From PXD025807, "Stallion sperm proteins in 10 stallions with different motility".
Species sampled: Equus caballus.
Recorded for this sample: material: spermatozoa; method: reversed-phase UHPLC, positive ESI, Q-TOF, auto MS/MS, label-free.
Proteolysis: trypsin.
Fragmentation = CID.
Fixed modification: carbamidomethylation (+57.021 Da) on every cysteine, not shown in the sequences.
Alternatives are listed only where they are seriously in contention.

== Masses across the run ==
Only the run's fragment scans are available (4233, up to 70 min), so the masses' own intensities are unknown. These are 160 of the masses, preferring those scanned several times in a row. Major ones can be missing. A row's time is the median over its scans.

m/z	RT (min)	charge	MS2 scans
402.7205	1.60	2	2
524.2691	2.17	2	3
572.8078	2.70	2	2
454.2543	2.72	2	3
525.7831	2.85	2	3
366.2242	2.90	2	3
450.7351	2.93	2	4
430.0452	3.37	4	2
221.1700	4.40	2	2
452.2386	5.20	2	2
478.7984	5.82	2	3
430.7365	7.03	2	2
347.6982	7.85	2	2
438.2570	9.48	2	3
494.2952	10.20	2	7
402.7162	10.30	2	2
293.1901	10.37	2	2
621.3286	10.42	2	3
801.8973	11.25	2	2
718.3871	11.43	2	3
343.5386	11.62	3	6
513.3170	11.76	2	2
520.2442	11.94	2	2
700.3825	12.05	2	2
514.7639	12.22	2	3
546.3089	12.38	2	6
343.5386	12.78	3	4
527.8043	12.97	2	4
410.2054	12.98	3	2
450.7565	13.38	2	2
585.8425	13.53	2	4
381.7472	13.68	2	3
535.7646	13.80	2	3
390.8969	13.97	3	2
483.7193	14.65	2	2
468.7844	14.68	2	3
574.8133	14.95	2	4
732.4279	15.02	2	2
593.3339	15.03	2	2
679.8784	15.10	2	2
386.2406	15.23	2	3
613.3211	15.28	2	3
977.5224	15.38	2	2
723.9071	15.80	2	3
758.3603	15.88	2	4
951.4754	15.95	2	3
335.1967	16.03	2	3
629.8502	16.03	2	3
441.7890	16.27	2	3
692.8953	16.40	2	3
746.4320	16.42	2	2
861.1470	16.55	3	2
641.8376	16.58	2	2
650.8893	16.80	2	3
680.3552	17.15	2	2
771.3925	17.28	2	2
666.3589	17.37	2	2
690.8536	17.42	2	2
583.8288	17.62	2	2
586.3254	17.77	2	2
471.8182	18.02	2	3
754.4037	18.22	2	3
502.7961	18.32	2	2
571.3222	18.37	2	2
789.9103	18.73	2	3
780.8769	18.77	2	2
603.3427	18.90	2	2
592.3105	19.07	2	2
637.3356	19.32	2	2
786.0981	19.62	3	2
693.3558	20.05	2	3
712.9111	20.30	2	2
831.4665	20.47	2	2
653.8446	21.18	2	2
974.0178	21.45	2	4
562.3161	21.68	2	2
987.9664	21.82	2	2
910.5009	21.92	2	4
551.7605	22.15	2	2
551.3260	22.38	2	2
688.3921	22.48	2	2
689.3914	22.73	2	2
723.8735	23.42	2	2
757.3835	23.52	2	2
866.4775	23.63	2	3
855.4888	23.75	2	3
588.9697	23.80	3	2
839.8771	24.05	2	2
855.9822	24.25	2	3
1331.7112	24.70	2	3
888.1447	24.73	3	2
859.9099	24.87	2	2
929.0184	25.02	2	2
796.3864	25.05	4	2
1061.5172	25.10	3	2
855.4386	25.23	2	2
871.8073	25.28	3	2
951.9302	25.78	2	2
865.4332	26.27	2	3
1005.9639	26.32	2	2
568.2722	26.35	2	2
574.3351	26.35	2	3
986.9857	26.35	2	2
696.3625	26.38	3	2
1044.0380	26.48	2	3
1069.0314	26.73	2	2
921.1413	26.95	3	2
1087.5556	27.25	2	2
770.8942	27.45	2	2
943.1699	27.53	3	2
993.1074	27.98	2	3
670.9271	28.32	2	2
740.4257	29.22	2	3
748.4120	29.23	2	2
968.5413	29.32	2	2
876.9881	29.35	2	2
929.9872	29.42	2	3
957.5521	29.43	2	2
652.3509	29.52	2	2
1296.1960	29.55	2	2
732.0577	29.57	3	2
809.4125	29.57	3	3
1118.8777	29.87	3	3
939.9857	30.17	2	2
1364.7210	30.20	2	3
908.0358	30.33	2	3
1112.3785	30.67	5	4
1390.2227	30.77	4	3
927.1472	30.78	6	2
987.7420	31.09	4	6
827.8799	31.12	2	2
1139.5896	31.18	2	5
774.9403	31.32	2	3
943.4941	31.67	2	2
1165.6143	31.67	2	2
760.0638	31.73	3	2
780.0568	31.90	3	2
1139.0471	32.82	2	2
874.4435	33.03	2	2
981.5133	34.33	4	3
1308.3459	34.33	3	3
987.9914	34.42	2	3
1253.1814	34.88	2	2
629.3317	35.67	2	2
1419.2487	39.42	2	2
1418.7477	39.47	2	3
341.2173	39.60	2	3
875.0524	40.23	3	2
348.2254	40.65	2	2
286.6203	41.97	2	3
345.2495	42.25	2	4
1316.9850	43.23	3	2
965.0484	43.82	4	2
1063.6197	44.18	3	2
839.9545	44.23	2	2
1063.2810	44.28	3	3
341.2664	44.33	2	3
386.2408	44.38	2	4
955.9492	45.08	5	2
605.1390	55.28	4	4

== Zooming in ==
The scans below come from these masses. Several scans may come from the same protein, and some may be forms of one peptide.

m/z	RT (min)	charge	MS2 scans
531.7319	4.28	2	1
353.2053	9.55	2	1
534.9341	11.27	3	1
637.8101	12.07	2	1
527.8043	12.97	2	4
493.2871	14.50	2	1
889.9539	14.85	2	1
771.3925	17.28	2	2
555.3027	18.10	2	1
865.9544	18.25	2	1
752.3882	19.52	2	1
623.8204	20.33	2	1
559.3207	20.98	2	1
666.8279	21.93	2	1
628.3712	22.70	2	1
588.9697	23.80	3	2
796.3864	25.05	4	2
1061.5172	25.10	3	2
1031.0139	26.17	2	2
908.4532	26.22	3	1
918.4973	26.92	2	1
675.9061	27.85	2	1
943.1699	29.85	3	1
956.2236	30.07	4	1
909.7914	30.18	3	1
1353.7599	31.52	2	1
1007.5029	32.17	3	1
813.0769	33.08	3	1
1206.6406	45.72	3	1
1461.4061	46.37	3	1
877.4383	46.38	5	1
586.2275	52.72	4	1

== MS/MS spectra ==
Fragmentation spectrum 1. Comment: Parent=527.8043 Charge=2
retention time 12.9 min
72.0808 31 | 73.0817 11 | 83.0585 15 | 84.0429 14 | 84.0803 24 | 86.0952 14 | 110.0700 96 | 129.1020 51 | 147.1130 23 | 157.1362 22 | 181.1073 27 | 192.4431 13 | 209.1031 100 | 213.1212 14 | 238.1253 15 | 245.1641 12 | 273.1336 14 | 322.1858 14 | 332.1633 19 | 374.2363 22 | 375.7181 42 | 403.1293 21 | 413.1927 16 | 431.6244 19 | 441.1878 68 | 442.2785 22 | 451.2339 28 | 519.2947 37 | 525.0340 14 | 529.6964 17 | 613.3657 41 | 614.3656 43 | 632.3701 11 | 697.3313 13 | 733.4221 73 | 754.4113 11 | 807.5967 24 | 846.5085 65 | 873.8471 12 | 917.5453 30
Peptide call: HAITIAVSSR (prob. 99%)
Protein: 5'-nucleotidase, cytosolic IB (NT5C1B, F7AJ59)
Interpreted peaks: 209.1031 -> b2, 110.0700 -> immonium H, 733.4221 -> y7, 846.5085 -> y8, 614.3656 -> y6-H2O, 519.2947 -> y5, 72.0808 -> immonium V, 917.5453 -> y9, 181.1073 -> a2, 86.0952 -> immonium L/I, 322.1858 -> b3, 632.3701 -> y6

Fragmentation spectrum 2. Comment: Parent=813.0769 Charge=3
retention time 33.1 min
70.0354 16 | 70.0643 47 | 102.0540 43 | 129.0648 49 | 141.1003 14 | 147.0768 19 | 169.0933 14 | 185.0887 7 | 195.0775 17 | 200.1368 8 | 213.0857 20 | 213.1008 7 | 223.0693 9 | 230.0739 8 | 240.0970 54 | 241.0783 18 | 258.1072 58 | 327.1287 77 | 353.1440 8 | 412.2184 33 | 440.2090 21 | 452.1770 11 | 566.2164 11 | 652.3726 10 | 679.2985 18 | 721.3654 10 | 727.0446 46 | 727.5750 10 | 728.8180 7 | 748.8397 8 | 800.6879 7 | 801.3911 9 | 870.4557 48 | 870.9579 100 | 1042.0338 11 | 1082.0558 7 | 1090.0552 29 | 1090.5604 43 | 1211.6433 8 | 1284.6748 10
Peptide call: EQPDNIPAFAAAYFENLLEKR selected as M+1 (prob. 50%) / other (prob. 50%)
Protein: Sperm surface protein Sp17 (SPA17, F6U860), if the peptide is right
Interpreted peaks: 870.9579 -> y15++ M+1, 327.1287 -> PDN internal, 258.1072 -> b2, 240.0970 -> b2-H2O, 870.4557 -> y15++, 70.0643 -> immonium P, 727.0446 -> y19+++, 102.0540 -> a1, 1090.5604 -> y19++ M+1, 1090.0552 -> y19++, 241.0783 -> b2-NH3, 679.2985 -> b6-H2O, 566.2164 -> b5-H2O, 452.1770 -> b4-H2O, 1211.6433 -> y9

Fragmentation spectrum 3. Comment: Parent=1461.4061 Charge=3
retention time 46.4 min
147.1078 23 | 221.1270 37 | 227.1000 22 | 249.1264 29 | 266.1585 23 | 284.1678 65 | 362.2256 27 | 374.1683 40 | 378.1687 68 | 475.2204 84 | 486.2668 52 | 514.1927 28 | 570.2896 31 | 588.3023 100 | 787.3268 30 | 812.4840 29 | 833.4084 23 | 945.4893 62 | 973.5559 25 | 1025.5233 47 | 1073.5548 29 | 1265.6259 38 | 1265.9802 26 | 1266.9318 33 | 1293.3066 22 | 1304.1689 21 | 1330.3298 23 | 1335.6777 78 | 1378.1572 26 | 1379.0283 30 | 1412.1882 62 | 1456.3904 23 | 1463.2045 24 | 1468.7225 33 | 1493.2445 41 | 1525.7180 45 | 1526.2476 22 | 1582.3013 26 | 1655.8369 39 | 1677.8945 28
Peptide call: TFEPLPFLQFINLGCNLLTELSFGTFQAWHGMQFLHK (prob. 60%) / other (prob. 40%)
Protein: LRRC37A/B like protein 1 C-terminal domain-containing protein (LOC100063851, A0A9L0T5T2), if the peptide is right
Interpreted peaks: 588.3023 -> b5, 475.2204 -> b4, 1335.6777 -> y34+++, 378.1687 -> b3, 284.1678 -> y2, 945.4893 -> b8, 374.1683 -> FEP internal, 221.1270 -> a2, 570.2896 -> b5-H2O, 1073.5548 -> b9, 249.1264 -> b2, 266.1585 -> y2-H2O

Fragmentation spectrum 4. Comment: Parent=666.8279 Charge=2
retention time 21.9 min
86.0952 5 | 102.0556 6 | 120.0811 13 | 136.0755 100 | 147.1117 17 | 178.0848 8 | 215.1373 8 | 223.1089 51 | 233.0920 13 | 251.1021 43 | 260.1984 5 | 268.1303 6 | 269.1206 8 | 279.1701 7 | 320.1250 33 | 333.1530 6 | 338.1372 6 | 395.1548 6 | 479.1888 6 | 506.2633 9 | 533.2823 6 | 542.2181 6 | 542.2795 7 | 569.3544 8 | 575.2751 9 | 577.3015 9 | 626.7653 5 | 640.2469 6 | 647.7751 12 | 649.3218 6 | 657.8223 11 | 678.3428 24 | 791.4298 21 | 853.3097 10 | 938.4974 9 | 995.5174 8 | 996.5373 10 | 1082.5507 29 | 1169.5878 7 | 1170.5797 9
Peptide call: YSSGFITADMIK (prob. 99%)
Protein: NADH-cytochrome b5 reductase (CYB5R2, A0A9L0TM57)
Interpreted peaks: 136.0755 -> immonium Y, 223.1089 -> a2, 251.1021 -> b2, 320.1250 -> b3-H2O, 1082.5507 -> y10, 678.3428 -> y6, 791.4298 -> y7, 147.1117 -> y1, 120.0811 -> immonium F, 233.0920 -> b2-H2O, 657.8223 -> prec-H2O++, 506.2633 -> y4, 938.4974 -> y8, 577.3015 -> y5, 215.1373 -> IT internal, 995.5174 -> y9, 1169.5878 -> y11, 542.2181 -> b5, 338.1372 -> b3, 395.1548 -> b4, 86.0952 -> immonium L/I, 260.1984 -> y2

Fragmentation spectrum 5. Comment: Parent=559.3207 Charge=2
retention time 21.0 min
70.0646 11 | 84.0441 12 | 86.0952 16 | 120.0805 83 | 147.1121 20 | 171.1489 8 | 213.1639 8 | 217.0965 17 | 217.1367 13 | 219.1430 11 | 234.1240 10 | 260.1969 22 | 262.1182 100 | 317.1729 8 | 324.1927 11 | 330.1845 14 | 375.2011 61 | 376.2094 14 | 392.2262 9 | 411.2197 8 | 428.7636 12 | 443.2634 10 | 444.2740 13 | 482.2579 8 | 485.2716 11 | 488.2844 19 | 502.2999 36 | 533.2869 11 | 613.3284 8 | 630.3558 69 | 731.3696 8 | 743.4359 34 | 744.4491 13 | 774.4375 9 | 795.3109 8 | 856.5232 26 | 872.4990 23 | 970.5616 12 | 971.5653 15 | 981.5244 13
Peptide call: FNLLQNQLK (prob. 99%)
Protein: F-actin-capping protein subunit alpha (LOC111773936, A0A3Q2HB92)
Interpreted peaks: 262.1182 -> b2, 120.0805 -> immonium F, 630.3558 -> y5, 375.2011 -> b3, 502.2999 -> y4, 743.4359 -> y6, 856.5232 -> y7, 260.1969 -> y2, 147.1121 -> y1, 488.2844 -> b4, 86.0952 -> immonium L/I, 971.5653 -> y8 M+1, 970.5616 -> y8, 428.7636 -> y7++, 84.0441 -> immonium Q-NH3, 485.2716 -> y4-NH3, 234.1240 -> a2, 613.3284 -> y5-NH3

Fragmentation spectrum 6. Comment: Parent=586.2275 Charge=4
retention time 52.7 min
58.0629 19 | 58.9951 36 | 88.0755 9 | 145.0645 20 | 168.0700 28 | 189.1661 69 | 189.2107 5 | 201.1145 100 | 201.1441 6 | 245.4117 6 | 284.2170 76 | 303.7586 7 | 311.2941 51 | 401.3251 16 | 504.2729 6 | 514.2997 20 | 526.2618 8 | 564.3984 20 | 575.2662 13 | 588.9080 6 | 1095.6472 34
Peptide call: no confident match

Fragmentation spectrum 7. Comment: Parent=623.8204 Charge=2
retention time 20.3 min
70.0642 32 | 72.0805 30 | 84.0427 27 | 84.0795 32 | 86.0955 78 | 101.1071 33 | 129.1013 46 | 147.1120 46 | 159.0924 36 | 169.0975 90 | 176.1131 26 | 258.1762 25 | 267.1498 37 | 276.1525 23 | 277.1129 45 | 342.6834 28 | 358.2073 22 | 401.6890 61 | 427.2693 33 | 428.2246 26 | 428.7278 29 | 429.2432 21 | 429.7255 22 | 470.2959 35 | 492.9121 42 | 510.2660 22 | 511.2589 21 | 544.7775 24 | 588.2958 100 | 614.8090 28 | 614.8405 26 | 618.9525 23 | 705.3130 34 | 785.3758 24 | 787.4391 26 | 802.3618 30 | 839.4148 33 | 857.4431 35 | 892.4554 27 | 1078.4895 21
Peptide call: APWSSLSIEEK (prob. 99%)
Protein: Cytochrome c oxidase subunit 4 isoform 1, mitochondrial (COX4I1, F6ZKC8)
Interpreted peaks: 588.2958 -> y10++, 169.0975 -> b2, 86.0955 -> immonium L/I, 147.1120 -> y1, 129.1013 -> y1-H2O, 159.0924 -> immonium W, 101.1071 -> immonium K, 84.0795 -> immonium K-NH3, 70.0642 -> immonium P, 614.8090 -> prec-H2O++, 84.0427 -> immonium E-H2O, 892.4554 -> y8, 276.1525 -> y2

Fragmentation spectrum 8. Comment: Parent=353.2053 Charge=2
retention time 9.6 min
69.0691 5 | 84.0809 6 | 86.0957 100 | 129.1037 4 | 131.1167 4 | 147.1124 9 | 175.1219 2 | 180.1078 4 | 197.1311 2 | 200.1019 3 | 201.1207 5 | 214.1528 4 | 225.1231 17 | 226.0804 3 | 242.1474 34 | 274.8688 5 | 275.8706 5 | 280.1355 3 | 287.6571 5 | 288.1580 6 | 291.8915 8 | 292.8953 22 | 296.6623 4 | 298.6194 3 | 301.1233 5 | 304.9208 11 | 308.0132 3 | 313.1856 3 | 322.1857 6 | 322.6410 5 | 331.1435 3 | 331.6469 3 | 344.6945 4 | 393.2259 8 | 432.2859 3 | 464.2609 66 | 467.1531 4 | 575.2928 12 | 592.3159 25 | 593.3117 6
Peptide call: VAAAFAR (prob. 60%) / other (prob. 40%)
Interpreted peaks: 464.2609 -> y4, 242.1474 -> b3, 393.2259 -> y3, 214.1528 -> a3, 344.6945 -> prec-NH3++, 313.1856 -> b4, 175.1219 -> y1

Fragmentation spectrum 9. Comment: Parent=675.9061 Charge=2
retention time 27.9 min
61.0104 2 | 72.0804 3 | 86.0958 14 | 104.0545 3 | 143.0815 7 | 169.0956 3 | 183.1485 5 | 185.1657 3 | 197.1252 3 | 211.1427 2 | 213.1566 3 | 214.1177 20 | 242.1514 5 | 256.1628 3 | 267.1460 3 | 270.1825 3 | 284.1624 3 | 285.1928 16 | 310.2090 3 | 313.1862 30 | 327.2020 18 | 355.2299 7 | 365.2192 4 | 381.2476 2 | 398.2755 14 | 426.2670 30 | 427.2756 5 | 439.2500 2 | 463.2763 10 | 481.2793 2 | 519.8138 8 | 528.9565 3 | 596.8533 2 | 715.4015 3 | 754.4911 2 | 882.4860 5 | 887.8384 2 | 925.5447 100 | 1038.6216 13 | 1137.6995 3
Peptide call: AAAVLPILDLAQR (prob. 90%)
Protein: NADH dehydrogenase [ubiquinone] flavoprotein 2, mitochondrial (NDUFV2, A0A9L0RXB1)
Interpreted peaks: 925.5447 -> y8, 313.1862 -> b4, 426.2670 -> b5, 214.1177 -> b3, 285.1928 -> a4, 398.2755 -> a5, 86.0958 -> immonium L/I, 1038.6216 -> y9, 463.2763 -> y8++, 519.8138 -> y9++, 143.0815 -> b2, 355.2299 -> AAVL internal, 242.1514 -> AAV internal, 183.1485 -> LP-CO internal, 715.4015 -> y6, 72.0804 -> immonium V, 1137.6995 -> y10, 310.2090 -> VLP internal, 381.2476 -> AVLP internal, 439.2500 -> PILD internal, 211.1427 -> LP internal

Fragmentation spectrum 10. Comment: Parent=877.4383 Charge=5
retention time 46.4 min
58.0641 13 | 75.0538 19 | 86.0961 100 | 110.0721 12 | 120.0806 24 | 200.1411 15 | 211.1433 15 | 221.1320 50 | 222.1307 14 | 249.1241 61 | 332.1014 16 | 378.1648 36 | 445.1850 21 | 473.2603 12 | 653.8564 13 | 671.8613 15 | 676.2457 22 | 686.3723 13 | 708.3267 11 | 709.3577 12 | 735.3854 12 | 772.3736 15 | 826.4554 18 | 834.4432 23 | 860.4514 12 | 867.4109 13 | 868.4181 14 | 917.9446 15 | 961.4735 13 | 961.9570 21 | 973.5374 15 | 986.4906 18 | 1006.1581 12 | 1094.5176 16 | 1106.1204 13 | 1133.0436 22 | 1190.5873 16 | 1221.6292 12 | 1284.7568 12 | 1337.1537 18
Peptide call: TFEPLPFLQFIN[Deamidated]LGCNLLTELSFGTFQAWHGMQFLHK (prob. 15%) / TFEPLPFLQFINLGCN[Deamidated]LLTELSFGTFQAWHGMQFLHK (prob. 15%) / TFEPLPFLQ[Deamidated]FINLGCNLLTELSFGTFQAWHGMQFLHK (prob. 10%) / TFEPLPFLQFINLGCNLLTELSFGTFQAWHGMQFLHK selected as M+1 (prob. 10%) / other (prob. 50%)
Protein: LRRC37A/B like protein 1 C-terminal domain-containing protein (LOC100063851, A0A9L0T5T2), if the peptide is right
Interpreted peaks (top candidate): 86.0961 -> immonium L/I, 249.1241 -> b2, 221.1320 -> a2, 378.1648 -> b3, 120.0806 -> immonium F, 1133.0436 -> y19++, 445.1850 -> LGCN internal, 332.1014 -> GCN internal, 917.9446 -> y15++, 211.1433 -> PL internal, 961.4735 -> y16++, 110.0721 -> immonium H, 860.4514 -> y7

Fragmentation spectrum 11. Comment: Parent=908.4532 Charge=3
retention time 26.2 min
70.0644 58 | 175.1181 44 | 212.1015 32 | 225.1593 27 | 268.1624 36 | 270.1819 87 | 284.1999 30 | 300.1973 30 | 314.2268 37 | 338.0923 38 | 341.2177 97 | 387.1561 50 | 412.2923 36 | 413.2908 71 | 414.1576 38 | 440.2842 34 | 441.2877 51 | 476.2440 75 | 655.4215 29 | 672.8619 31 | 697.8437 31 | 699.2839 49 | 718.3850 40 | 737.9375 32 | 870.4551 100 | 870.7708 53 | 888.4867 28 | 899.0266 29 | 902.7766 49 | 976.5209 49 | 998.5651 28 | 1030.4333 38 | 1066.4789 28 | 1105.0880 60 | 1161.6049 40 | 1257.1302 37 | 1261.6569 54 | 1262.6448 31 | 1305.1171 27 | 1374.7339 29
Peptide call: NPSDTTTMSLIFANQTEEDILVRK (prob. 60%) / other (prob. 40%)
Protein: NADH-cytochrome b5 reductase (CYB5R2, A0A9L0TM57), if the peptide is right
Interpreted peaks: 1105.0880 -> y19++, 70.0644 -> immonium P, 699.2839 -> b7-H2O, 902.7766 -> prec-NH3+++, 414.1576 -> b4, 1030.4333 -> b10-H2O, 212.1015 -> b2, 672.8619 -> y11++
Probably mixed in: GLVAVITGGASGLGLATAER (2+, m/z 907.01): 175.1181 -> y1, 270.1819 -> b3, 341.2177 -> b4, 440.2842 -> b5, 476.2440 -> y4

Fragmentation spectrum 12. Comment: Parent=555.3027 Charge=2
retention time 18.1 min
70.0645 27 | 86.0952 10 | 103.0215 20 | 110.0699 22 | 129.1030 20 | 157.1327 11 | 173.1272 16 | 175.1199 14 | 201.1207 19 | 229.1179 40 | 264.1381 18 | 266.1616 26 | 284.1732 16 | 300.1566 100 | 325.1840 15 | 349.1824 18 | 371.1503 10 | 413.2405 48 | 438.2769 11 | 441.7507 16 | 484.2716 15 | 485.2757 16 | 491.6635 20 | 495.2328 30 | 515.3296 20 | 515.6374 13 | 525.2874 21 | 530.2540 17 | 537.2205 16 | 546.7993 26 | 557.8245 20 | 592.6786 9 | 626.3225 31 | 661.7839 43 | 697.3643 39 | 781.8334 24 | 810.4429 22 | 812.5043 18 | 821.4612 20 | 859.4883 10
Peptide call: [Formyl]-SLALAAAAEHK (prob. 90%)
Protein: Sperm equatorial segment protein 1 (SPESP1, A0A3Q2HFA8)
Interpreted peaks: 300.1566 -> b3, 413.2405 -> b4, 229.1179 -> b2, 697.3643 -> y7, 626.3225 -> y6, 266.1616 -> y2-H2O, 810.4429 -> y8, 110.0699 -> immonium H, 129.1030 -> y1-H2O, 201.1207 -> a2, 349.1824 -> y7++, 284.1732 -> y2, 484.2716 -> b5, 86.0952 -> immonium L/I

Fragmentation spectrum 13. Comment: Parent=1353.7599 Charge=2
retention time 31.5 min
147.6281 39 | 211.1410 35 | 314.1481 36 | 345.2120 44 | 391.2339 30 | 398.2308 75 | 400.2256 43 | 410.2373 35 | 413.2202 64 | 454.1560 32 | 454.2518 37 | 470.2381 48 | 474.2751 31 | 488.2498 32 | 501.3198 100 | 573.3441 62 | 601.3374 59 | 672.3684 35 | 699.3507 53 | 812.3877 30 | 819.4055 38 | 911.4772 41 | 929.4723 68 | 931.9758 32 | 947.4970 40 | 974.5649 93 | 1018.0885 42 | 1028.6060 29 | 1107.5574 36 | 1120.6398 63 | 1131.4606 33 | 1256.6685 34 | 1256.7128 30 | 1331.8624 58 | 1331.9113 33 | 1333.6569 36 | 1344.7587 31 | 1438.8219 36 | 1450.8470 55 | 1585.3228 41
Peptide call: MVTVGIASTSPVLPLPDVMLLARPTK (prob. 90%)
Protein: Golgi associated RAB2B interactor family member 3 (GARIN3, A0A9L0SY79)
Interpreted peaks: 501.3198 -> y4, 974.5649 -> y18++, 929.4723 -> b10-H2O, 413.2202 -> b4-H2O, 573.3441 -> a6, 601.3374 -> b6, 1450.8470 -> y13, 470.2381 -> b5-H2O, 345.2120 -> y3, 1018.0885 -> y19++, 947.4970 -> b10, 314.1481 -> b3-H2O, 672.3684 -> b7, 488.2498 -> b5, 1344.7587 -> prec-H2O++, 1256.7128 -> b13

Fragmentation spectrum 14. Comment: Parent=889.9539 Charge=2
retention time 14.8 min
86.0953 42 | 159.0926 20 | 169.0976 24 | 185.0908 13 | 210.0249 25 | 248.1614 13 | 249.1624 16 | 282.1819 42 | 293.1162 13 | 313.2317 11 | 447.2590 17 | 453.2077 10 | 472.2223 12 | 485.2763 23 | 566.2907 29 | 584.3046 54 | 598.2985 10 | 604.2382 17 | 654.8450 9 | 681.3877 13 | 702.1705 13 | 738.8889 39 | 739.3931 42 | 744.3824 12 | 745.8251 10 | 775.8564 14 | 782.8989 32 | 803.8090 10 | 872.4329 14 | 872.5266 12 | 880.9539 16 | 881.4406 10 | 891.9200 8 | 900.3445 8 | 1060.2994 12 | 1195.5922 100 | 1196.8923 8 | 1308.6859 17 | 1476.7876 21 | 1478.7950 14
Peptide call: SQSPALPSPEAQTGPSPK (prob. 60%) / other (prob. 40%)
Protein: Heat shock protein beta-9 (HSPB9, A0A9L0TKD9), if the peptide is right
Interpreted peaks: 1195.5922 -> y12, 584.3046 -> b6, 86.0953 -> immonium L/I, 282.1819 -> PAL internal, 739.3931 -> y15++ M+1, 738.8889 -> y15++, 566.2907 -> b6-H2O, 169.0976 -> PA internal, 485.2763 -> y5, 1476.7876 -> y15, 1308.6859 -> y13, 880.9539 -> prec-H2O++, 185.0908 -> SP internal, 453.2077 -> b5-H2O, 881.4406 -> prec-NH3++, 598.2985 -> y12++, 654.8450 -> y13++

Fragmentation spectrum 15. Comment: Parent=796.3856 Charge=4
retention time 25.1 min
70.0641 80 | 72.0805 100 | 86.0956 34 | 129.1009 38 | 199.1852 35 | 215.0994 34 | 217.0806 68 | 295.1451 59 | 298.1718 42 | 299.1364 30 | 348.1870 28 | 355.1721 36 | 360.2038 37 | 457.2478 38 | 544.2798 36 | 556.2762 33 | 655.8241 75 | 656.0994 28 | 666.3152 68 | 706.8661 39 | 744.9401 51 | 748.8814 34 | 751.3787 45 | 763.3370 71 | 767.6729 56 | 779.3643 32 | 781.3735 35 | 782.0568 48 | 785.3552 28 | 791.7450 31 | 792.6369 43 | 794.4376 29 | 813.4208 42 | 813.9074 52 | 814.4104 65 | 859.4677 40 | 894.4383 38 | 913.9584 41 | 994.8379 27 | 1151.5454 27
Peptide call: GAVDCGWGKPISESLESVSLGCVHISPANR (prob. 90%)
Protein: Sperm acrosome associated 1 (SPACA1, A0A9L0SUM9)
Interpreted peaks: 72.0805 -> immonium V, 70.0641 -> immonium P, 655.8241 -> y12++, 751.3787 -> y21+++, 298.1718 -> PIS internal, 813.4208 -> y15++, 457.2478 -> y4, 360.2038 -> y3, 544.2798 -> y5, 86.0956 -> immonium L/I, 748.8814 -> y14++, 779.3643 -> b15++, 794.4376 -> y7

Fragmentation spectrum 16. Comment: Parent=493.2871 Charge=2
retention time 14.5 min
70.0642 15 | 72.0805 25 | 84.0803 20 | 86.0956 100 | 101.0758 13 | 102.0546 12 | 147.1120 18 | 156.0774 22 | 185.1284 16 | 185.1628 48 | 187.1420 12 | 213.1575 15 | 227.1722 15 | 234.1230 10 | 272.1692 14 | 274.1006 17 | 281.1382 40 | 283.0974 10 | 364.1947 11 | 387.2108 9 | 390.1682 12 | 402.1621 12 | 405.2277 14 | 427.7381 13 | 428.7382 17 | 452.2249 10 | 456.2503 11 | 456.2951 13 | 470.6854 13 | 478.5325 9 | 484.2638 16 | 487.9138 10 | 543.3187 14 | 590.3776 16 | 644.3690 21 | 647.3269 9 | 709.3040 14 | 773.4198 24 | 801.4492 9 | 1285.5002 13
Peptide call: LVETSALPR (prob. 99%)
Protein: EF-hand calcium binding domain 3 (A0A9L0S9M7)
Interpreted peaks: 86.0956 -> immonium L/I, 185.1628 -> a2, 72.0805 -> immonium V, 773.4198 -> y7, 644.3690 -> y6, 185.1284 -> AL internal, 70.0642 -> immonium P, 213.1575 -> b2, 272.1692 -> y2, 543.3187 -> y5, 456.2951 -> y4, 427.7381 -> y8-H2O++, 102.0546 -> immonium E, 387.2108 -> y7++

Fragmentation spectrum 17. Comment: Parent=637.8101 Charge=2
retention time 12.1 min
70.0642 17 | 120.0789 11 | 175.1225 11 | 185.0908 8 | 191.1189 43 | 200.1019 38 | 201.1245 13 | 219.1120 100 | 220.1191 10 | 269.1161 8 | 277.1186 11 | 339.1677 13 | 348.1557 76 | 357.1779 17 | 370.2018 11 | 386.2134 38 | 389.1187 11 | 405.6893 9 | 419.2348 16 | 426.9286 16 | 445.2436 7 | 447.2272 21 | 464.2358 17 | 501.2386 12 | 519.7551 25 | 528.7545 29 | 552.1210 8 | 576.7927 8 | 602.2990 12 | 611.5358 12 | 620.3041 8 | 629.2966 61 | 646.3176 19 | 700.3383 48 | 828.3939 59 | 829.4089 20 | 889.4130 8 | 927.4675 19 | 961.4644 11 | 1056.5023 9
Peptide call: AFEVQAQDPNR (prob. 99%)
Protein: Solute carrier family 2, facilitated glucose transporter member 3 (SLC2A3, A0A9L0RYT5)
Interpreted peaks: 219.1120 -> b2, 348.1557 -> b3, 629.2966 -> y5, 828.3939 -> y7, 700.3383 -> y6, 191.1189 -> a2, 386.2134 -> y3, 200.1019 -> QA internal, 528.7545 -> y9++, 519.7551 -> y9-H2O++, 447.2272 -> b4, 927.4675 -> y8, 646.3176 -> b6, 357.1779 -> EVQ internal, 464.2358 -> y8++, 70.0642 -> immonium P, 339.1677 -> EVQ-H2O internal, 501.2386 -> y4, 602.2990 -> y10++, 277.1186 -> FE internal, 120.0789 -> immonium F, 1056.5023 -> y9, 405.6893 -> y7-H2O++, 889.4130 -> b8

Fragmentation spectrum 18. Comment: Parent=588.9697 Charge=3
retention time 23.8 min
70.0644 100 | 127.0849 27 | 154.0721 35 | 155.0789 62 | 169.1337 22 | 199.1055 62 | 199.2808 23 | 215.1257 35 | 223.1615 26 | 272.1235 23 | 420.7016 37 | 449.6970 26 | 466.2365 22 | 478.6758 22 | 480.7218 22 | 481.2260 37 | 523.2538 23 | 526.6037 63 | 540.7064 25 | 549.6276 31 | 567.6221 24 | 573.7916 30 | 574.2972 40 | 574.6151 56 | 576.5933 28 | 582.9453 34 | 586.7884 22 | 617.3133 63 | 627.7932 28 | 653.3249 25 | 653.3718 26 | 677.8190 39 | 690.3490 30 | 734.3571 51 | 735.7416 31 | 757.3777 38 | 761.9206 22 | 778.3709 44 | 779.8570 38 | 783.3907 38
Peptide call: not identified

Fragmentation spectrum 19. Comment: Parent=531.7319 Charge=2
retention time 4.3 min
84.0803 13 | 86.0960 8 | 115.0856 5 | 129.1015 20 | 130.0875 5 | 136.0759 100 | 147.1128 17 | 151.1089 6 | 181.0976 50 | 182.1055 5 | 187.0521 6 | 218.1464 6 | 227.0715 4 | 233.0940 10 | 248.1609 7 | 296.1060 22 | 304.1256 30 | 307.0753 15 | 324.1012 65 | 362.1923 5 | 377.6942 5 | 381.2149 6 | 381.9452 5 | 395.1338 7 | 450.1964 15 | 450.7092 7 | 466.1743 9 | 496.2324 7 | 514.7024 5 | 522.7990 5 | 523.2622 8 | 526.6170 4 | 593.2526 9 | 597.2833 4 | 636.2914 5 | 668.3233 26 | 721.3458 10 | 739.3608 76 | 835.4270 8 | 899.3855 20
Peptide call: YCAATDYAK (prob. 99%)
Protein: Seminal plasma protein HSP-1 (P81121)
Interpreted peaks: 136.0759 -> immonium Y, 739.3608 -> y7, 324.1012 -> b2, 668.3233 -> y6, 296.1060 -> a2, 899.3855 -> y8, 129.1015 -> y1-H2O, 147.1128 -> y1, 450.1964 -> y8++, 84.0803 -> immonium K-NH3, 721.3458 -> y7-H2O, 466.1743 -> b4, 395.1338 -> b3, 496.2324 -> y4, 218.1464 -> y2, 381.2149 -> y3, 130.0875 -> y1-NH3, 597.2833 -> y5

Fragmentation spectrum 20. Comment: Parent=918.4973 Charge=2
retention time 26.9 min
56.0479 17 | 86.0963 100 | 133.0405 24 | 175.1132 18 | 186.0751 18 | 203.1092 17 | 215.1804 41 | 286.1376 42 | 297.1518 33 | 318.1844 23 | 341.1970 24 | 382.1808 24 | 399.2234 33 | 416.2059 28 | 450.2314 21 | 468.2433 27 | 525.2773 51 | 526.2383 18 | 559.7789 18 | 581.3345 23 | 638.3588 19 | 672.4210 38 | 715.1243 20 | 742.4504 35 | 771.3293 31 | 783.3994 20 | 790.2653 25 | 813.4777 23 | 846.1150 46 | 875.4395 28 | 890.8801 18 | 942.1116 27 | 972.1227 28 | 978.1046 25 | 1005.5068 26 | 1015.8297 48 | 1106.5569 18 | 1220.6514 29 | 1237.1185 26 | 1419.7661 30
Peptide call: TTTLSILTGFYLPSHGK (prob. 90%)
Protein: ATP binding cassette subfamily A member 14 (ABCA14, F6UX18)
Interpreted peaks: 86.0963 -> immonium L/I, 525.2773 -> y5, 286.1376 -> b3-H2O, 399.2234 -> b4-H2O, 1419.7661 -> y13, 1005.5068 -> y9, 341.1970 -> y3, 813.4777 -> b8-H2O, 783.3994 -> y7-H2O, 638.3588 -> y6, 1106.5569 -> y10

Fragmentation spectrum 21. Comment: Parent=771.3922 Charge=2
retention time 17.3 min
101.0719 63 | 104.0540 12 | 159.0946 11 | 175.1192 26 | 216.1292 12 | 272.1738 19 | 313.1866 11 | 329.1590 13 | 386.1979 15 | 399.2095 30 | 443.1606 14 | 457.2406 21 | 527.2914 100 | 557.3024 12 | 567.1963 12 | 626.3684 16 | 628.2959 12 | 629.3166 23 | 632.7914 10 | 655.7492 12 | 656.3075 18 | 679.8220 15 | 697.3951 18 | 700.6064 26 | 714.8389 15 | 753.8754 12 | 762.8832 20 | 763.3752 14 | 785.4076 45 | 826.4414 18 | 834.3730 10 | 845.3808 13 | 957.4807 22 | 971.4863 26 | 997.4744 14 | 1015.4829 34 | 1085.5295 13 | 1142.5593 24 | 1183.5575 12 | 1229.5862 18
Peptide call: AASGGLQMEAVPSAPR (prob. 99%)
Protein: IQ domain-containing protein N (A0A9L0S995)
Interpreted peaks: 527.2914 -> y5, 101.0719 -> immonium Q, 1015.4829 -> b11, 175.1192 -> y1, 957.4807 -> y9, 457.2406 -> b6, 762.8832 -> prec-NH3++, 272.1738 -> y2, 826.4414 -> y8, 697.3951 -> y7, 626.3684 -> y6, 997.4744 -> b11-H2O, 845.3808 -> b9, 1085.5295 -> y10, 104.0540 -> immonium M
Probably mixed in: LAQSNGWGVMVSHR (2+, m/z 771.39): 313.1866 -> b3, 399.2095 -> y3, 629.3166 -> y5, 785.4076 -> y7, 971.4863 -> y8, 1229.5862 -> y11

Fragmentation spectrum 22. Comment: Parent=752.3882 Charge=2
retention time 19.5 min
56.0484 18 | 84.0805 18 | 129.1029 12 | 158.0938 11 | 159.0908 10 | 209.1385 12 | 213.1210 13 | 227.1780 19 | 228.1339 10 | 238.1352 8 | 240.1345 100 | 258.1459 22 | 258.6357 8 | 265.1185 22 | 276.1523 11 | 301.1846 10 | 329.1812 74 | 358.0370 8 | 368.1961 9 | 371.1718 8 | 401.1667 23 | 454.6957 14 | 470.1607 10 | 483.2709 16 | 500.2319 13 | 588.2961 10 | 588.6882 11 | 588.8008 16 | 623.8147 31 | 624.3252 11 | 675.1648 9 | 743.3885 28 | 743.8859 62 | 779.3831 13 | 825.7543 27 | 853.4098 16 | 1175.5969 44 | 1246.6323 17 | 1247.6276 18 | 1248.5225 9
Peptide call: EKAPWSSLSIEEK (prob. 90%)
Protein: Cytochrome c oxidase subunit 4 isoform 1, mitochondrial (COX4I1, F6ZKC8)
Interpreted peaks: 240.1345 -> b2-H2O, 329.1812 -> b3, 743.8859 -> prec-NH3++, 1175.5969 -> y10, 623.8147 -> y11++, 743.3885 -> prec-H2O++, 258.1459 -> b2, 84.0805 -> immonium K-NH3, 1247.6276 -> y11 M+1, 1246.6323 -> y11, 483.2709 -> KAPW internal, 129.1029 -> y1-H2O, 276.1523 -> y2, 159.0908 -> immonium W, 301.1846 -> a3, 588.2961 -> y10++, 371.1718 -> PWS internal

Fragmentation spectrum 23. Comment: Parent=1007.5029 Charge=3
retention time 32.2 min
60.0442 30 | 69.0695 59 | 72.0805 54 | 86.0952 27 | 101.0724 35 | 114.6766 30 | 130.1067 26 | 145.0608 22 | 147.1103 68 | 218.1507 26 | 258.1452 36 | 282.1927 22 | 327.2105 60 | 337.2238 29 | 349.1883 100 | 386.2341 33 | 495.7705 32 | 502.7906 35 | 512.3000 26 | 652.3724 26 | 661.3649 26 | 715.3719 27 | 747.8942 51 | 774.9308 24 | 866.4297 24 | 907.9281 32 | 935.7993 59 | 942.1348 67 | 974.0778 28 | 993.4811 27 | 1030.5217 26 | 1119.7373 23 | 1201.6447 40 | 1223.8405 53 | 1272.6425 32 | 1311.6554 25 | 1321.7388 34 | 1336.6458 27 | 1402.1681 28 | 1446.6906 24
Peptide call: LGRPTLPSEVGTIICDITNPASLDEMAK + a sodium ion in place of a proton (+21.982 Da) (site open) (prob. 40%) / other (prob. 60%)
Protein: Saccharopine dehydrogenase-like oxidoreductase (SCCPDH, F6VHF2), if the peptide is right
Interpreted peaks: 349.1883 -> y3, 147.1103 -> y1, 327.2105 -> b3, 72.0805 -> immonium V, 1321.7388 -> b13, 60.0442 -> immonium S, 1402.1681 -> b26++, 86.0952 -> immonium L/I, 1336.6458 -> b25++, 661.3649 -> b13++, 1030.5217 -> b19++, 652.3724 -> b13-H2O++, 218.1507 -> y2, 866.4297 -> b16++

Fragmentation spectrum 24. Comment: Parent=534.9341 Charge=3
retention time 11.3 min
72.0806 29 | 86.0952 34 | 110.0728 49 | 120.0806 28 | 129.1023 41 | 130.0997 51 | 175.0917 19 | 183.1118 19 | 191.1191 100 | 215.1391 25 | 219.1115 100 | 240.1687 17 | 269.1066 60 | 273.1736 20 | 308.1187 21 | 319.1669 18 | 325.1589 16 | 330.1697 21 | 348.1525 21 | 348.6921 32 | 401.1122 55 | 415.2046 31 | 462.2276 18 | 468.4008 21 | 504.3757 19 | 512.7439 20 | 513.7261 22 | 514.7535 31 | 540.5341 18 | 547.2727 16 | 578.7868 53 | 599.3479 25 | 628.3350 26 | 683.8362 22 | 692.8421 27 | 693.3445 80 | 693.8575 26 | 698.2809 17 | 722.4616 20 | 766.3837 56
Compared with scan 17, this peptide measures about 328.17 Da heavier. The peaks in common include that scan's b2 and b3. Shifted by that mass, divided by the ion's charge: scan 17's y8++ to 628.3350 (y11++ here), y9++ to 692.8421 (y12++ here), y10++ to 766.3837 (y13++ here).
Peptide call: AFEVQAQDPNRAEK (prob. 90%)
Protein: Solute carrier family 2, facilitated glucose transporter member 3 (SLC2A3, A0A9L0RYT5)
Interpreted peaks: 219.1115 -> b2, 191.1191 -> a2, 766.3837 -> y13++, 578.7868 -> y10++, 129.1023 -> y1-H2O, 348.6921 -> y6-H2O++, 514.7535 -> y9++, 415.2046 -> y7++, 72.0806 -> immonium V, 120.0806 -> immonium F, 692.8421 -> y12++, 628.3350 -> y11++, 683.8362 -> y12-H2O++, 330.1697 -> y3-NH3, 348.1525 -> b3, 462.2276 -> y12+++

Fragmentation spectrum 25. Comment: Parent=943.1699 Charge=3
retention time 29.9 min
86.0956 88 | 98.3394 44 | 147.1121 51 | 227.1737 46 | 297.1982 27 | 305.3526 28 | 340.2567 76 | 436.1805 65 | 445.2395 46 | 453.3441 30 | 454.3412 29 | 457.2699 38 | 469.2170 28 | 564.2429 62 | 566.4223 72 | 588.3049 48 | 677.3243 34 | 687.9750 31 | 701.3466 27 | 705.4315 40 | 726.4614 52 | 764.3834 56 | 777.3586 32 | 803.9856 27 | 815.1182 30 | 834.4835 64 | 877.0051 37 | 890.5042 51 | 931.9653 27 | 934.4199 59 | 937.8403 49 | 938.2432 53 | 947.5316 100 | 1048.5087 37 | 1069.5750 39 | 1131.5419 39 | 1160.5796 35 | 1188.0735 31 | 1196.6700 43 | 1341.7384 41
Peptide call: LLLLLQ[Deamidated]DKDKEVEELLQEIQCEK (prob. 35%) / LLLLLQDKDKEVEELLQ[Deamidated]EIQCEK (prob. 15%) / other (prob. 50%)
Protein: Outer dense fiber protein 2 (ODF2, A0A3Q2H439), if the peptide is right
Interpreted peaks (top candidate): 947.5316 -> b16++, 86.0956 -> immonium L/I, 340.2567 -> b3, 566.4223 -> b5, 436.1805 -> y3, 564.2429 -> y4, 934.4199 -> y7, 147.1121 -> y1, 227.1737 -> b2, 1196.6700 -> b20++, 1131.5419 -> y18++, 1160.5796 -> y9, 677.3243 -> y5, 1188.0735 -> y19++, 453.3441 -> b4

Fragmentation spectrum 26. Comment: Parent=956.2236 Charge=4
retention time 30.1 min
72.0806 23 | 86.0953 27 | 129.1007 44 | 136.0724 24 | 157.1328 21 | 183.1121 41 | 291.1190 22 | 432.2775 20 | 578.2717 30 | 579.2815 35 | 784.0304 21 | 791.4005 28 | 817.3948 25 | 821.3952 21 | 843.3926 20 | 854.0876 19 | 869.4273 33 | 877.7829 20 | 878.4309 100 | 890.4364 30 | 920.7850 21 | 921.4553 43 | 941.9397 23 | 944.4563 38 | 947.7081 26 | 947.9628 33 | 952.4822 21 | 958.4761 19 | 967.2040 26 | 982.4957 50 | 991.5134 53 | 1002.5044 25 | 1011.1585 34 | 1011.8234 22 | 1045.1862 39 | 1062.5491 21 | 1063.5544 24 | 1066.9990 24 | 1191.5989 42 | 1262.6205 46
Peptide call: AEKSEEYAEQLHVQLADKDLYVAEALSTLESWR (prob. 60%) / other (prob. 40%)
Protein: Outer dense fiber protein 2 (ODF2, A0A3Q2H439), if the peptide is right
Interpreted peaks: 878.4309 -> y7, 991.5134 -> y8, 1262.6205 -> y11, 1191.5989 -> y10, 944.4563 -> b25+++, 1011.1585 -> b27+++, 869.4273 -> b15-H2O++, 791.4005 -> y6, 86.0953 -> immonium L/I, 1063.5544 -> y9 M+1, 136.0724 -> immonium Y, 72.0806 -> immonium V, 1062.5491 -> y9, 920.7850 -> b24+++, 854.0876 -> b22+++

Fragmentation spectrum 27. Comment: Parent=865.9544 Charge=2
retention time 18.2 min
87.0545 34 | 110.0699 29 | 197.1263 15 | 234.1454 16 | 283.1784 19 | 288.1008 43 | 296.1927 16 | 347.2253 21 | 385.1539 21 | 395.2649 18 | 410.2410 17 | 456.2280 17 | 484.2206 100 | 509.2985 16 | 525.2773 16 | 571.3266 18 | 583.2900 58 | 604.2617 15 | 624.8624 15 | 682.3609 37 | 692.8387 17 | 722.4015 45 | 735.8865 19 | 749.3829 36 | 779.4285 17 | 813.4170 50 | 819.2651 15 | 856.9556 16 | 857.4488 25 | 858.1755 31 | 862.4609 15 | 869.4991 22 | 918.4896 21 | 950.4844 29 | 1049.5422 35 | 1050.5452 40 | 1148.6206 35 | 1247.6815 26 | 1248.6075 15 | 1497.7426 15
Peptide call: [Acetyl]-MNPVVVVHGGGASHISK (prob. 99%)
Protein: Isoaspartyl peptidase/L-asparaginase (ASRGL1, F6R089)
Interpreted peaks: 484.2206 -> b4, 583.2900 -> b5, 813.4170 -> y9, 722.4015 -> y15++, 288.1008 -> b2, 1050.5452 -> y11 M+1, 682.3609 -> b6, 749.3829 -> b15++, 1049.5422 -> y11, 1148.6206 -> y12, 87.0545 -> immonium N, 110.0699 -> immonium H, 950.4844 -> y10, 1247.6815 -> y13, 857.4488 -> prec-NH3++, 918.4896 -> b8, 347.2253 -> y3, 385.1539 -> b3, 571.3266 -> y5, 395.2649 -> PVVV internal, 410.2410 -> NPVV internal, 692.8387 -> b14++, 456.2280 -> a4, 779.4285 -> y16++, 234.1454 -> y2, 856.9556 -> prec-H2O++, 525.2773 -> y11++, 197.1263 -> PV internal, 1497.7426 -> b15

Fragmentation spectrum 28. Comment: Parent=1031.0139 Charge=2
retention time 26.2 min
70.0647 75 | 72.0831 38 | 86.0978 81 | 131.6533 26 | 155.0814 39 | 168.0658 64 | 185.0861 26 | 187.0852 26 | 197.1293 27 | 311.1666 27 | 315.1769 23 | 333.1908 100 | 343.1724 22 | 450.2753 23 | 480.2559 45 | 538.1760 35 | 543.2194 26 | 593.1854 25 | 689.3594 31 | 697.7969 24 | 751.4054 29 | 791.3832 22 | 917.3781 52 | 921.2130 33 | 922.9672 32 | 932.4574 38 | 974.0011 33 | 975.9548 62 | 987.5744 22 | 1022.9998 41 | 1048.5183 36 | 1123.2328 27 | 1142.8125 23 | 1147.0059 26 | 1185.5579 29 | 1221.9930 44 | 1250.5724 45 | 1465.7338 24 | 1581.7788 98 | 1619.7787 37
Peptide call: RPTPFPMSSPSPALDFWK (prob. 60%) / other (prob. 40%)
Protein: Chromosome 5 C1orf56 homolog (A0A9L0SLJ4), if the peptide is right
Interpreted peaks: 333.1908 -> y2, 1581.7788 -> b15, 86.0978 -> immonium L/I, 70.0647 -> immonium P, 480.2559 -> y3, 1185.5579 -> b11, 315.1769 -> y2-H2O, 791.3832 -> b15++

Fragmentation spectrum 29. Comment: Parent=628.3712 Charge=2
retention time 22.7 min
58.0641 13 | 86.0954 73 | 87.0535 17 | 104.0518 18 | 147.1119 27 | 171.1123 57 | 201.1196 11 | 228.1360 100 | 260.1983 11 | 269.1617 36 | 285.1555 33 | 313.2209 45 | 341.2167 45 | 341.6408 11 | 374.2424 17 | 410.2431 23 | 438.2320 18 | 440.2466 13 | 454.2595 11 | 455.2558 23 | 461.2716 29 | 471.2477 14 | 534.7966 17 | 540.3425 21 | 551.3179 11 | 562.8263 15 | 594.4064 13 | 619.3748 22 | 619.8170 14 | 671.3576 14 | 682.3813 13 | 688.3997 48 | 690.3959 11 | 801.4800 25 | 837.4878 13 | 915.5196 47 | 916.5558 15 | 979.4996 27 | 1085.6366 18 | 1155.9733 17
Peptide call: LGGLNINISNIK (prob. 75%) / other (prob. 25%)
Interpreted peaks: 228.1360 -> b3, 86.0954 -> immonium L/I, 171.1123 -> b2, 688.3997 -> y6, 915.5196 -> y8, 313.2209 -> a4, 341.2167 -> b4, 285.1555 -> GLN internal, 461.2716 -> y4, 147.1119 -> y1, 801.4800 -> y7, 455.2558 -> b5, 619.3748 -> prec-H2O++, 438.2320 -> b5-NH3, 1085.6366 -> y10, 374.2424 -> y3, 534.7966 -> y10-NH3++, 562.8263 -> y11-H2O++, 682.3813 -> b7, 551.3179 -> b6-NH3, 260.1983 -> y2

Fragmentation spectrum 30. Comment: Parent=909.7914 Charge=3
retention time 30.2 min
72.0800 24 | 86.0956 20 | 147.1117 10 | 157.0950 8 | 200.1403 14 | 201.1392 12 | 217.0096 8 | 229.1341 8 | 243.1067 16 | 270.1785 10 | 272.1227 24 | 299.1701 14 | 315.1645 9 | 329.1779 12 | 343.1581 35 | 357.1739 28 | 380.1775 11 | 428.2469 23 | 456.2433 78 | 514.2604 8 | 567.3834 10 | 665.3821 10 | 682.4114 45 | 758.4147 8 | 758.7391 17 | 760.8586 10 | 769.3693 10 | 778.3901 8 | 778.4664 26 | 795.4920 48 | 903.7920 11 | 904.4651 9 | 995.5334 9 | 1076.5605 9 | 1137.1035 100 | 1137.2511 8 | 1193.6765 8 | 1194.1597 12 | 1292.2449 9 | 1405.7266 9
Peptide call: NQIASPSKDYAFN[Deamidated]TLTQLEMDLVK (prob. 20%) / NQIASPSKDYAFNTLTQLEMDLVK selected as M+1 (prob. 20%) / other (prob. 60%)
Protein: Family with sequence similarity 209 member B (LOC100054838, F6TI23), if the peptide is right
Interpreted peaks (top candidate): 72.0800 -> immonium V, 86.0956 -> immonium L/I, 243.1067 -> b2, 903.7920 -> prec-H2O+++, 147.1117 -> y1, 760.8586 -> b14-H2O++, 1076.5605 -> y9, 1405.7266 -> y12, 229.1341 -> y4-NH3++, 514.2604 -> b5

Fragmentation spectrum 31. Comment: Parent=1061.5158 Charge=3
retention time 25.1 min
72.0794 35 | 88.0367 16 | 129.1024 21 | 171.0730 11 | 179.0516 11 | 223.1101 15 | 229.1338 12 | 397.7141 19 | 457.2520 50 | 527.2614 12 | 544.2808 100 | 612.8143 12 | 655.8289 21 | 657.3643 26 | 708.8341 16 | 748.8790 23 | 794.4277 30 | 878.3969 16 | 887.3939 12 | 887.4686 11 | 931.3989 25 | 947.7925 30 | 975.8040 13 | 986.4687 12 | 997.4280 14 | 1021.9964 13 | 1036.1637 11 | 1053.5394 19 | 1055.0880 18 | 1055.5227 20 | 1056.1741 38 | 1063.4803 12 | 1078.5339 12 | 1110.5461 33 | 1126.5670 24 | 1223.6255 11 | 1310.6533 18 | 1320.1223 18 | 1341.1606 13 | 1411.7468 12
Same neutral mass as scan 15, in a different charge state and at about the same time. Shared peaks include that scan's y4, y5, y7, y12++ and y14++.
Peptide call: GAVDCGWGKPISESLESVSLGCVHISPANR (prob. 90%)
Protein: Sperm acrosome associated 1 (SPACA1, A0A9L0SUM9)
Interpreted peaks: 544.2808 -> y5, 457.2520 -> y4, 72.0794 -> immonium V, 1110.5461 -> y10, 794.4277 -> y7, 657.3643 -> y6, 931.3989 -> b9, 1126.5670 -> y21++, 748.8790 -> y14++, 655.8289 -> y12++, 1055.5227 -> prec-H2O+++, 1053.5394 -> y9, 397.7141 -> y7++, 1320.1223 -> b25++, 1310.6533 -> y12, 878.3969 -> b17-H2O++, 229.1338 -> y4++, 887.3939 -> b17++, 527.2614 -> y9++, 1223.6255 -> y11

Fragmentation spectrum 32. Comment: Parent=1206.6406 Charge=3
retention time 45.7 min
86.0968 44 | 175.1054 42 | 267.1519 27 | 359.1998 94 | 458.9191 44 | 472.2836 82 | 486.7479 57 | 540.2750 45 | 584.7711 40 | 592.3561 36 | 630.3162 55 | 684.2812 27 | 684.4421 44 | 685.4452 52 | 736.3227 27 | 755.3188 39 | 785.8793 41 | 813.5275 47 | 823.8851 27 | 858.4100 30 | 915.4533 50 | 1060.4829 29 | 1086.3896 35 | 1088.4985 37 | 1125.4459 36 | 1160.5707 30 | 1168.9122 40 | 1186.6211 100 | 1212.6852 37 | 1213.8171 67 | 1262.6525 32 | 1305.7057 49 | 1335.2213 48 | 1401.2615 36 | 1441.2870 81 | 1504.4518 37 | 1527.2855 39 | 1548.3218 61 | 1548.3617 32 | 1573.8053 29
Peptide call: YLDMGTTQVSLATIESILMMTLELEKLVLPSR + a sodium ion in place of a proton (+21.982 Da) (site open) (prob. 40%) / other (prob. 60%)
Protein: LRRC37A/B like protein 1 C-terminal domain-containing protein (LOC100063851, A0A9L0T5T2), if the peptide is right
Interpreted peaks: 359.1998 -> y3, 472.2836 -> y4, 1548.3218 -> y28++, 86.0968 -> immonium L/I, 684.4421 -> y6, 592.3561 -> y10++, 1573.8053 -> b28++

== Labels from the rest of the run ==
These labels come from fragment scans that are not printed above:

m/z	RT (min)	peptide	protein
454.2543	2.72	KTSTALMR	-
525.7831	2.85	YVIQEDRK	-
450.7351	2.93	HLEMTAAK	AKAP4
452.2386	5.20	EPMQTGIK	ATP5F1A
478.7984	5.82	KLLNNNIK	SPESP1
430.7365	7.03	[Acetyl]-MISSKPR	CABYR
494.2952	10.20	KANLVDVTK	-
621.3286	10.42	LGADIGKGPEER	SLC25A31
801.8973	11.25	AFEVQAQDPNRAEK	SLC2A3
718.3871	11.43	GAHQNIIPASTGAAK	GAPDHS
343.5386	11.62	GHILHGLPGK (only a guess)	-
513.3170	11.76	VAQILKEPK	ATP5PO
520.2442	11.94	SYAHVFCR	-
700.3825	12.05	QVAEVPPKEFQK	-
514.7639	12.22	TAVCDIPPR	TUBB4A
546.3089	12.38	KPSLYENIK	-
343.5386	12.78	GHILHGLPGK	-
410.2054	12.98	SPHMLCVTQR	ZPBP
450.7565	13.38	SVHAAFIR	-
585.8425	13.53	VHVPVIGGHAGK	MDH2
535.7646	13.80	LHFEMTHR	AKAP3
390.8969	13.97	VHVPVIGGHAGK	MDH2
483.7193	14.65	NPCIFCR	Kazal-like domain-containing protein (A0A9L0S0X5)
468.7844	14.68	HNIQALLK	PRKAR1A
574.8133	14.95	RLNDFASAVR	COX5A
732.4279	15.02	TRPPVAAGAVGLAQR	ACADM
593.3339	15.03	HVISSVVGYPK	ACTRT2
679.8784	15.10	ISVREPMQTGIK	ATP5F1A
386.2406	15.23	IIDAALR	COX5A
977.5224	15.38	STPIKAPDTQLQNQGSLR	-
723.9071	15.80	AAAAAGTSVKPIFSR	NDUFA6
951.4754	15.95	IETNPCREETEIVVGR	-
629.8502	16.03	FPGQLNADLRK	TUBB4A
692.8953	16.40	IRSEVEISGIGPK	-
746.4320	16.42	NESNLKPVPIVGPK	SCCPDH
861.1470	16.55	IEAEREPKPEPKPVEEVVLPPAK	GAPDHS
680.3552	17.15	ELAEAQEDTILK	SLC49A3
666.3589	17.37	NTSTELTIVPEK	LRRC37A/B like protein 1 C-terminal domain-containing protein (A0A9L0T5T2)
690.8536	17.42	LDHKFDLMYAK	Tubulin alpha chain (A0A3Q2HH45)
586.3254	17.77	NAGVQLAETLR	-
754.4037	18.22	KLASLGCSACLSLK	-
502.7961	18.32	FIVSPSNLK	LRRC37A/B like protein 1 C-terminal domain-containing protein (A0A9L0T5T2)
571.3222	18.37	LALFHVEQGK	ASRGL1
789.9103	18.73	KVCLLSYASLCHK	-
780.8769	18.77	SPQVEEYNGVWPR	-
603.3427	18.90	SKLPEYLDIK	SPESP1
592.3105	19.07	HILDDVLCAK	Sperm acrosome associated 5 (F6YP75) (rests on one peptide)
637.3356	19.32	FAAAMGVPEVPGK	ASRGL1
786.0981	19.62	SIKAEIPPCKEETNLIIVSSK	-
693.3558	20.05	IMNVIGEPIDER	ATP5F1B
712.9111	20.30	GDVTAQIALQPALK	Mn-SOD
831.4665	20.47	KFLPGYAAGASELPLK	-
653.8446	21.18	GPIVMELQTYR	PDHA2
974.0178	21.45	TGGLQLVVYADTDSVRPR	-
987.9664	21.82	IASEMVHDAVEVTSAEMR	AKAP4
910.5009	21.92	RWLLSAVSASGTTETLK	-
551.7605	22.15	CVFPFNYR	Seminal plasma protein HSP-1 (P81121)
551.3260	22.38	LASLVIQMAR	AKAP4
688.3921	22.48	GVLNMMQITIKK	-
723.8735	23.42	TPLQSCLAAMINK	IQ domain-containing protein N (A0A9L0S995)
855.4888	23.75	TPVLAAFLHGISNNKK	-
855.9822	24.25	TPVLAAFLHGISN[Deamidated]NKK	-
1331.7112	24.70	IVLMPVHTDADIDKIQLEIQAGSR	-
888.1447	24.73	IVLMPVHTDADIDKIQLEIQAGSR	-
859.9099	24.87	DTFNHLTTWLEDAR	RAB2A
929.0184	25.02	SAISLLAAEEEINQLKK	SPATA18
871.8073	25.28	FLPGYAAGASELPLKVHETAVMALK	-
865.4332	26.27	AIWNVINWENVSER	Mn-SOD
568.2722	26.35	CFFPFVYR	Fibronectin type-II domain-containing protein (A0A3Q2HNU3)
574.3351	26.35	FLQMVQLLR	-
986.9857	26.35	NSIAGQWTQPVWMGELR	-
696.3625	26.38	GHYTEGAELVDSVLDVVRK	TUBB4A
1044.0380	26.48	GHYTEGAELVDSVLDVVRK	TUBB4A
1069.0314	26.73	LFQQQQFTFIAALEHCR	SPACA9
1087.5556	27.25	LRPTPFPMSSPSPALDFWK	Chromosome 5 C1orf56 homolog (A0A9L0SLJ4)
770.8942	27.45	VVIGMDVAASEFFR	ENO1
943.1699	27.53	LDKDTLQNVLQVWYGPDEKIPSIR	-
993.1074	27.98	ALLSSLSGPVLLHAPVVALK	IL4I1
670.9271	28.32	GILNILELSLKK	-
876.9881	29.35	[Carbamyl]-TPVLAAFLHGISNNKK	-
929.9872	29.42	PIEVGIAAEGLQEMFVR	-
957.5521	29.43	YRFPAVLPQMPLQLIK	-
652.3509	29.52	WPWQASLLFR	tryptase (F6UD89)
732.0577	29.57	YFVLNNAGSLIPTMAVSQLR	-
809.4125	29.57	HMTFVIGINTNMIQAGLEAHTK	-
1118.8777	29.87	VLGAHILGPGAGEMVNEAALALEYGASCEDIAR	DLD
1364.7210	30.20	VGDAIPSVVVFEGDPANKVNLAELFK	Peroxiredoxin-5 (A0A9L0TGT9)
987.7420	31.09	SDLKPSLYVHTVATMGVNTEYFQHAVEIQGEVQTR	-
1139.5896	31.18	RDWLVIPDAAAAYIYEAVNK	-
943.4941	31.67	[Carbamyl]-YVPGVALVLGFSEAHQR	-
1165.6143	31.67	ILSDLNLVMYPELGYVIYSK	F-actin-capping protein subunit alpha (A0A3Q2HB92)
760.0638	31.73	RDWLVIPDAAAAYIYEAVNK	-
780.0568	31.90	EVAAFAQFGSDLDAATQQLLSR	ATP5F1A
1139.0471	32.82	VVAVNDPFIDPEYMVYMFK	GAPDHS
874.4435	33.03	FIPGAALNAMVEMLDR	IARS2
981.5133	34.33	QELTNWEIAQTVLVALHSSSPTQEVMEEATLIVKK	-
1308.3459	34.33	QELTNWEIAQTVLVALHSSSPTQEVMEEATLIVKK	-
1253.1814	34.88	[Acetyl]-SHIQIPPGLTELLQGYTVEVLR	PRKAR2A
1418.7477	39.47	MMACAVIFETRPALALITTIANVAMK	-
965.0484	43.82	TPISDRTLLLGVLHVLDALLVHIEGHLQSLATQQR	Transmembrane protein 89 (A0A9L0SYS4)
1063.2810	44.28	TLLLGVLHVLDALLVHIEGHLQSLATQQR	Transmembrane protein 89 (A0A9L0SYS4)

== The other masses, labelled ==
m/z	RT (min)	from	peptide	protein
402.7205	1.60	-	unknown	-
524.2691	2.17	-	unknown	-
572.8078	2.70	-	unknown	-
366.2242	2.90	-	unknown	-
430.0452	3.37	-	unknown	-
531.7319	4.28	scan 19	YCAATDYAK	Seminal plasma protein HSP-1 (P81121)
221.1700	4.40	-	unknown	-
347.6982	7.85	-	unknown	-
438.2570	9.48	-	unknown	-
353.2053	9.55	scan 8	VAAAFAR (uncertain)	-
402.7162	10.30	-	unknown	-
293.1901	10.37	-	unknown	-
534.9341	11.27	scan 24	AFEVQAQDPNRAEK	SLC2A3
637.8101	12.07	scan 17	AFEVQAQDPNR	SLC2A3
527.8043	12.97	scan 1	HAITIAVSSR	NT5C1B
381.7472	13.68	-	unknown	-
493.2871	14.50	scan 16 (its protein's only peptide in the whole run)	LVETSALPR	EF-hand calcium binding domain 3 (A0A9L0S9M7) (rests on one peptide)
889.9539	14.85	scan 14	SQSPALPSPEAQTGPSPK (uncertain)	HSPB9, if the peptide is right
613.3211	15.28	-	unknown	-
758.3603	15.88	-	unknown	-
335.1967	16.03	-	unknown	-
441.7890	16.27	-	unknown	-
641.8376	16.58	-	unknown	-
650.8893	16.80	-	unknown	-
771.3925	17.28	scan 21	AASGGLQMEAVPSAPR	IQ domain-containing protein N (A0A9L0S995)
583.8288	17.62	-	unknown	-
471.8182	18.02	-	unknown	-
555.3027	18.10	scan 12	[Formyl]-SLALAAAAEHK	SPESP1
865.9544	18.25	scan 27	[Acetyl]-MNPVVVVHGGGASHISK	ASRGL1
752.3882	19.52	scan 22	EKAPWSSLSIEEK	COX4I1
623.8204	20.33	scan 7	APWSSLSIEEK	COX4I1
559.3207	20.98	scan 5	FNLLQNQLK	F-actin-capping protein subunit alpha (A0A3Q2HB92)
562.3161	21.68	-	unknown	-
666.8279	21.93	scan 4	YSSGFITADMIK	CYB5R2
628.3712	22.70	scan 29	LGGLNINISNIK (uncertain)	-
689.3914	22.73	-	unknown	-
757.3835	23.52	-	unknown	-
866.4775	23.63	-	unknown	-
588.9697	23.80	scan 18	unknown	-
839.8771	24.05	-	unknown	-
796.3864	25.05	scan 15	GAVDCGWGKPISESLESVSLGCVHISPANR	SPACA1
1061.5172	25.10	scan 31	GAVDCGWGKPISESLESVSLGCVHISPANR	SPACA1
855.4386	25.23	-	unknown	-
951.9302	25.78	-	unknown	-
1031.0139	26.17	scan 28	RPTPFPMSSPSPALDFWK (uncertain)	Chromosome 5 C1orf56 homolog (A0A9L0SLJ4), if the peptide is right
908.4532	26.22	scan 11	NPSDTTTMSLIFANQTEEDILVRK (uncertain)	CYB5R2, if the peptide is right
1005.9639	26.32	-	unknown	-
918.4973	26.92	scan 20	TTTLSILTGFYLPSHGK	ABCA14
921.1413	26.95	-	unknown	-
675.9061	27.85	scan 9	AAAVLPILDLAQR	NDUFV2
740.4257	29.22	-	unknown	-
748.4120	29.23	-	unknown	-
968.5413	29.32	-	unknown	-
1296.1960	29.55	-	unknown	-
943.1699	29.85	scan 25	LLLLLQ[Deamidated]DKDKEVEELLQEIQCEK (only a guess)	ODF2, if the peptide is right
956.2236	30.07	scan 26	AEKSEEYAEQLHVQLADKDLYVAEALSTLESWR (uncertain)	ODF2, if the peptide is right
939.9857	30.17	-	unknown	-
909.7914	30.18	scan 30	NQIASPSKDYAFN[Deamidated]TLTQLEMDLVK (only a guess)	Family with sequence similarity 209 member B (F6TI23), if the peptide is right
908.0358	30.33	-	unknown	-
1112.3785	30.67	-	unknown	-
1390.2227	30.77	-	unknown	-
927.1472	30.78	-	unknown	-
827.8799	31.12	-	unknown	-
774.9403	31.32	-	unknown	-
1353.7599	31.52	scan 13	MVTVGIASTSPVLPLPDVMLLARPTK	GARIN3
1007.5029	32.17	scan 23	LGRPTLPSEVGTIICDITNPASLDEMAK and a sodium ion in place of a proton (+21.982 Da), position not fixed by the fragments (only a guess)	SCCPDH, if the peptide is right
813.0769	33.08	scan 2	EQPDNIPAFAAAYFENLLEKR selected as M+1 (uncertain)	SPA17, if the peptide is right
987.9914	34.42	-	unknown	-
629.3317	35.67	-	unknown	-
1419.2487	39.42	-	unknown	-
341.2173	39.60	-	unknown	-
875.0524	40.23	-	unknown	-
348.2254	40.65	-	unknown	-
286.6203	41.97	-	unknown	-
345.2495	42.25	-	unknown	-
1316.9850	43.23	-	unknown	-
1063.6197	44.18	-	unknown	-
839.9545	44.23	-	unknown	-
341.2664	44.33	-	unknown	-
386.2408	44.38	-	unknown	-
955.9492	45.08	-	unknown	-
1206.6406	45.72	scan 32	YLDMGTTQVSLATIESILMMTLELEKLVLPSR with a sodium ion in place of a proton (+21.982 Da); the site is not settled (only a guess)	LRRC37A/B like protein 1 C-terminal domain-containing protein (A0A9L0T5T2), if the peptide is right
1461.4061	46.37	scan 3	TFEPLPFLQFINLGCNLLTELSFGTFQAWHGMQFLHK (uncertain)	LRRC37A/B like protein 1 C-terminal domain-containing protein (A0A9L0T5T2), if the peptide is right
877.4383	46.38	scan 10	TFEPLPFLQFIN[Deamidated]LGCNLLTELSFGTFQAWHGMQFLHK (only a guess)	LRRC37A/B like protein 1 C-terminal domain-containing protein (A0A9L0T5T2), if the peptide is right
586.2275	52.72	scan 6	unknown	-
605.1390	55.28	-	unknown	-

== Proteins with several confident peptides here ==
- Scans 7 and 22: 2 peptides of Cytochrome c oxidase subunit 4 isoform 1, mitochondrial (COX4I1, F6ZKC8). These scans cover residues 222-234 of its 325 residues.
- Scans 17 and 24: 2 peptides of Solute carrier family 2, facilitated glucose transporter member 3 (SLC2A3, A0A9L0RYT5). These scans cover residues 480-493 of its 512 residues.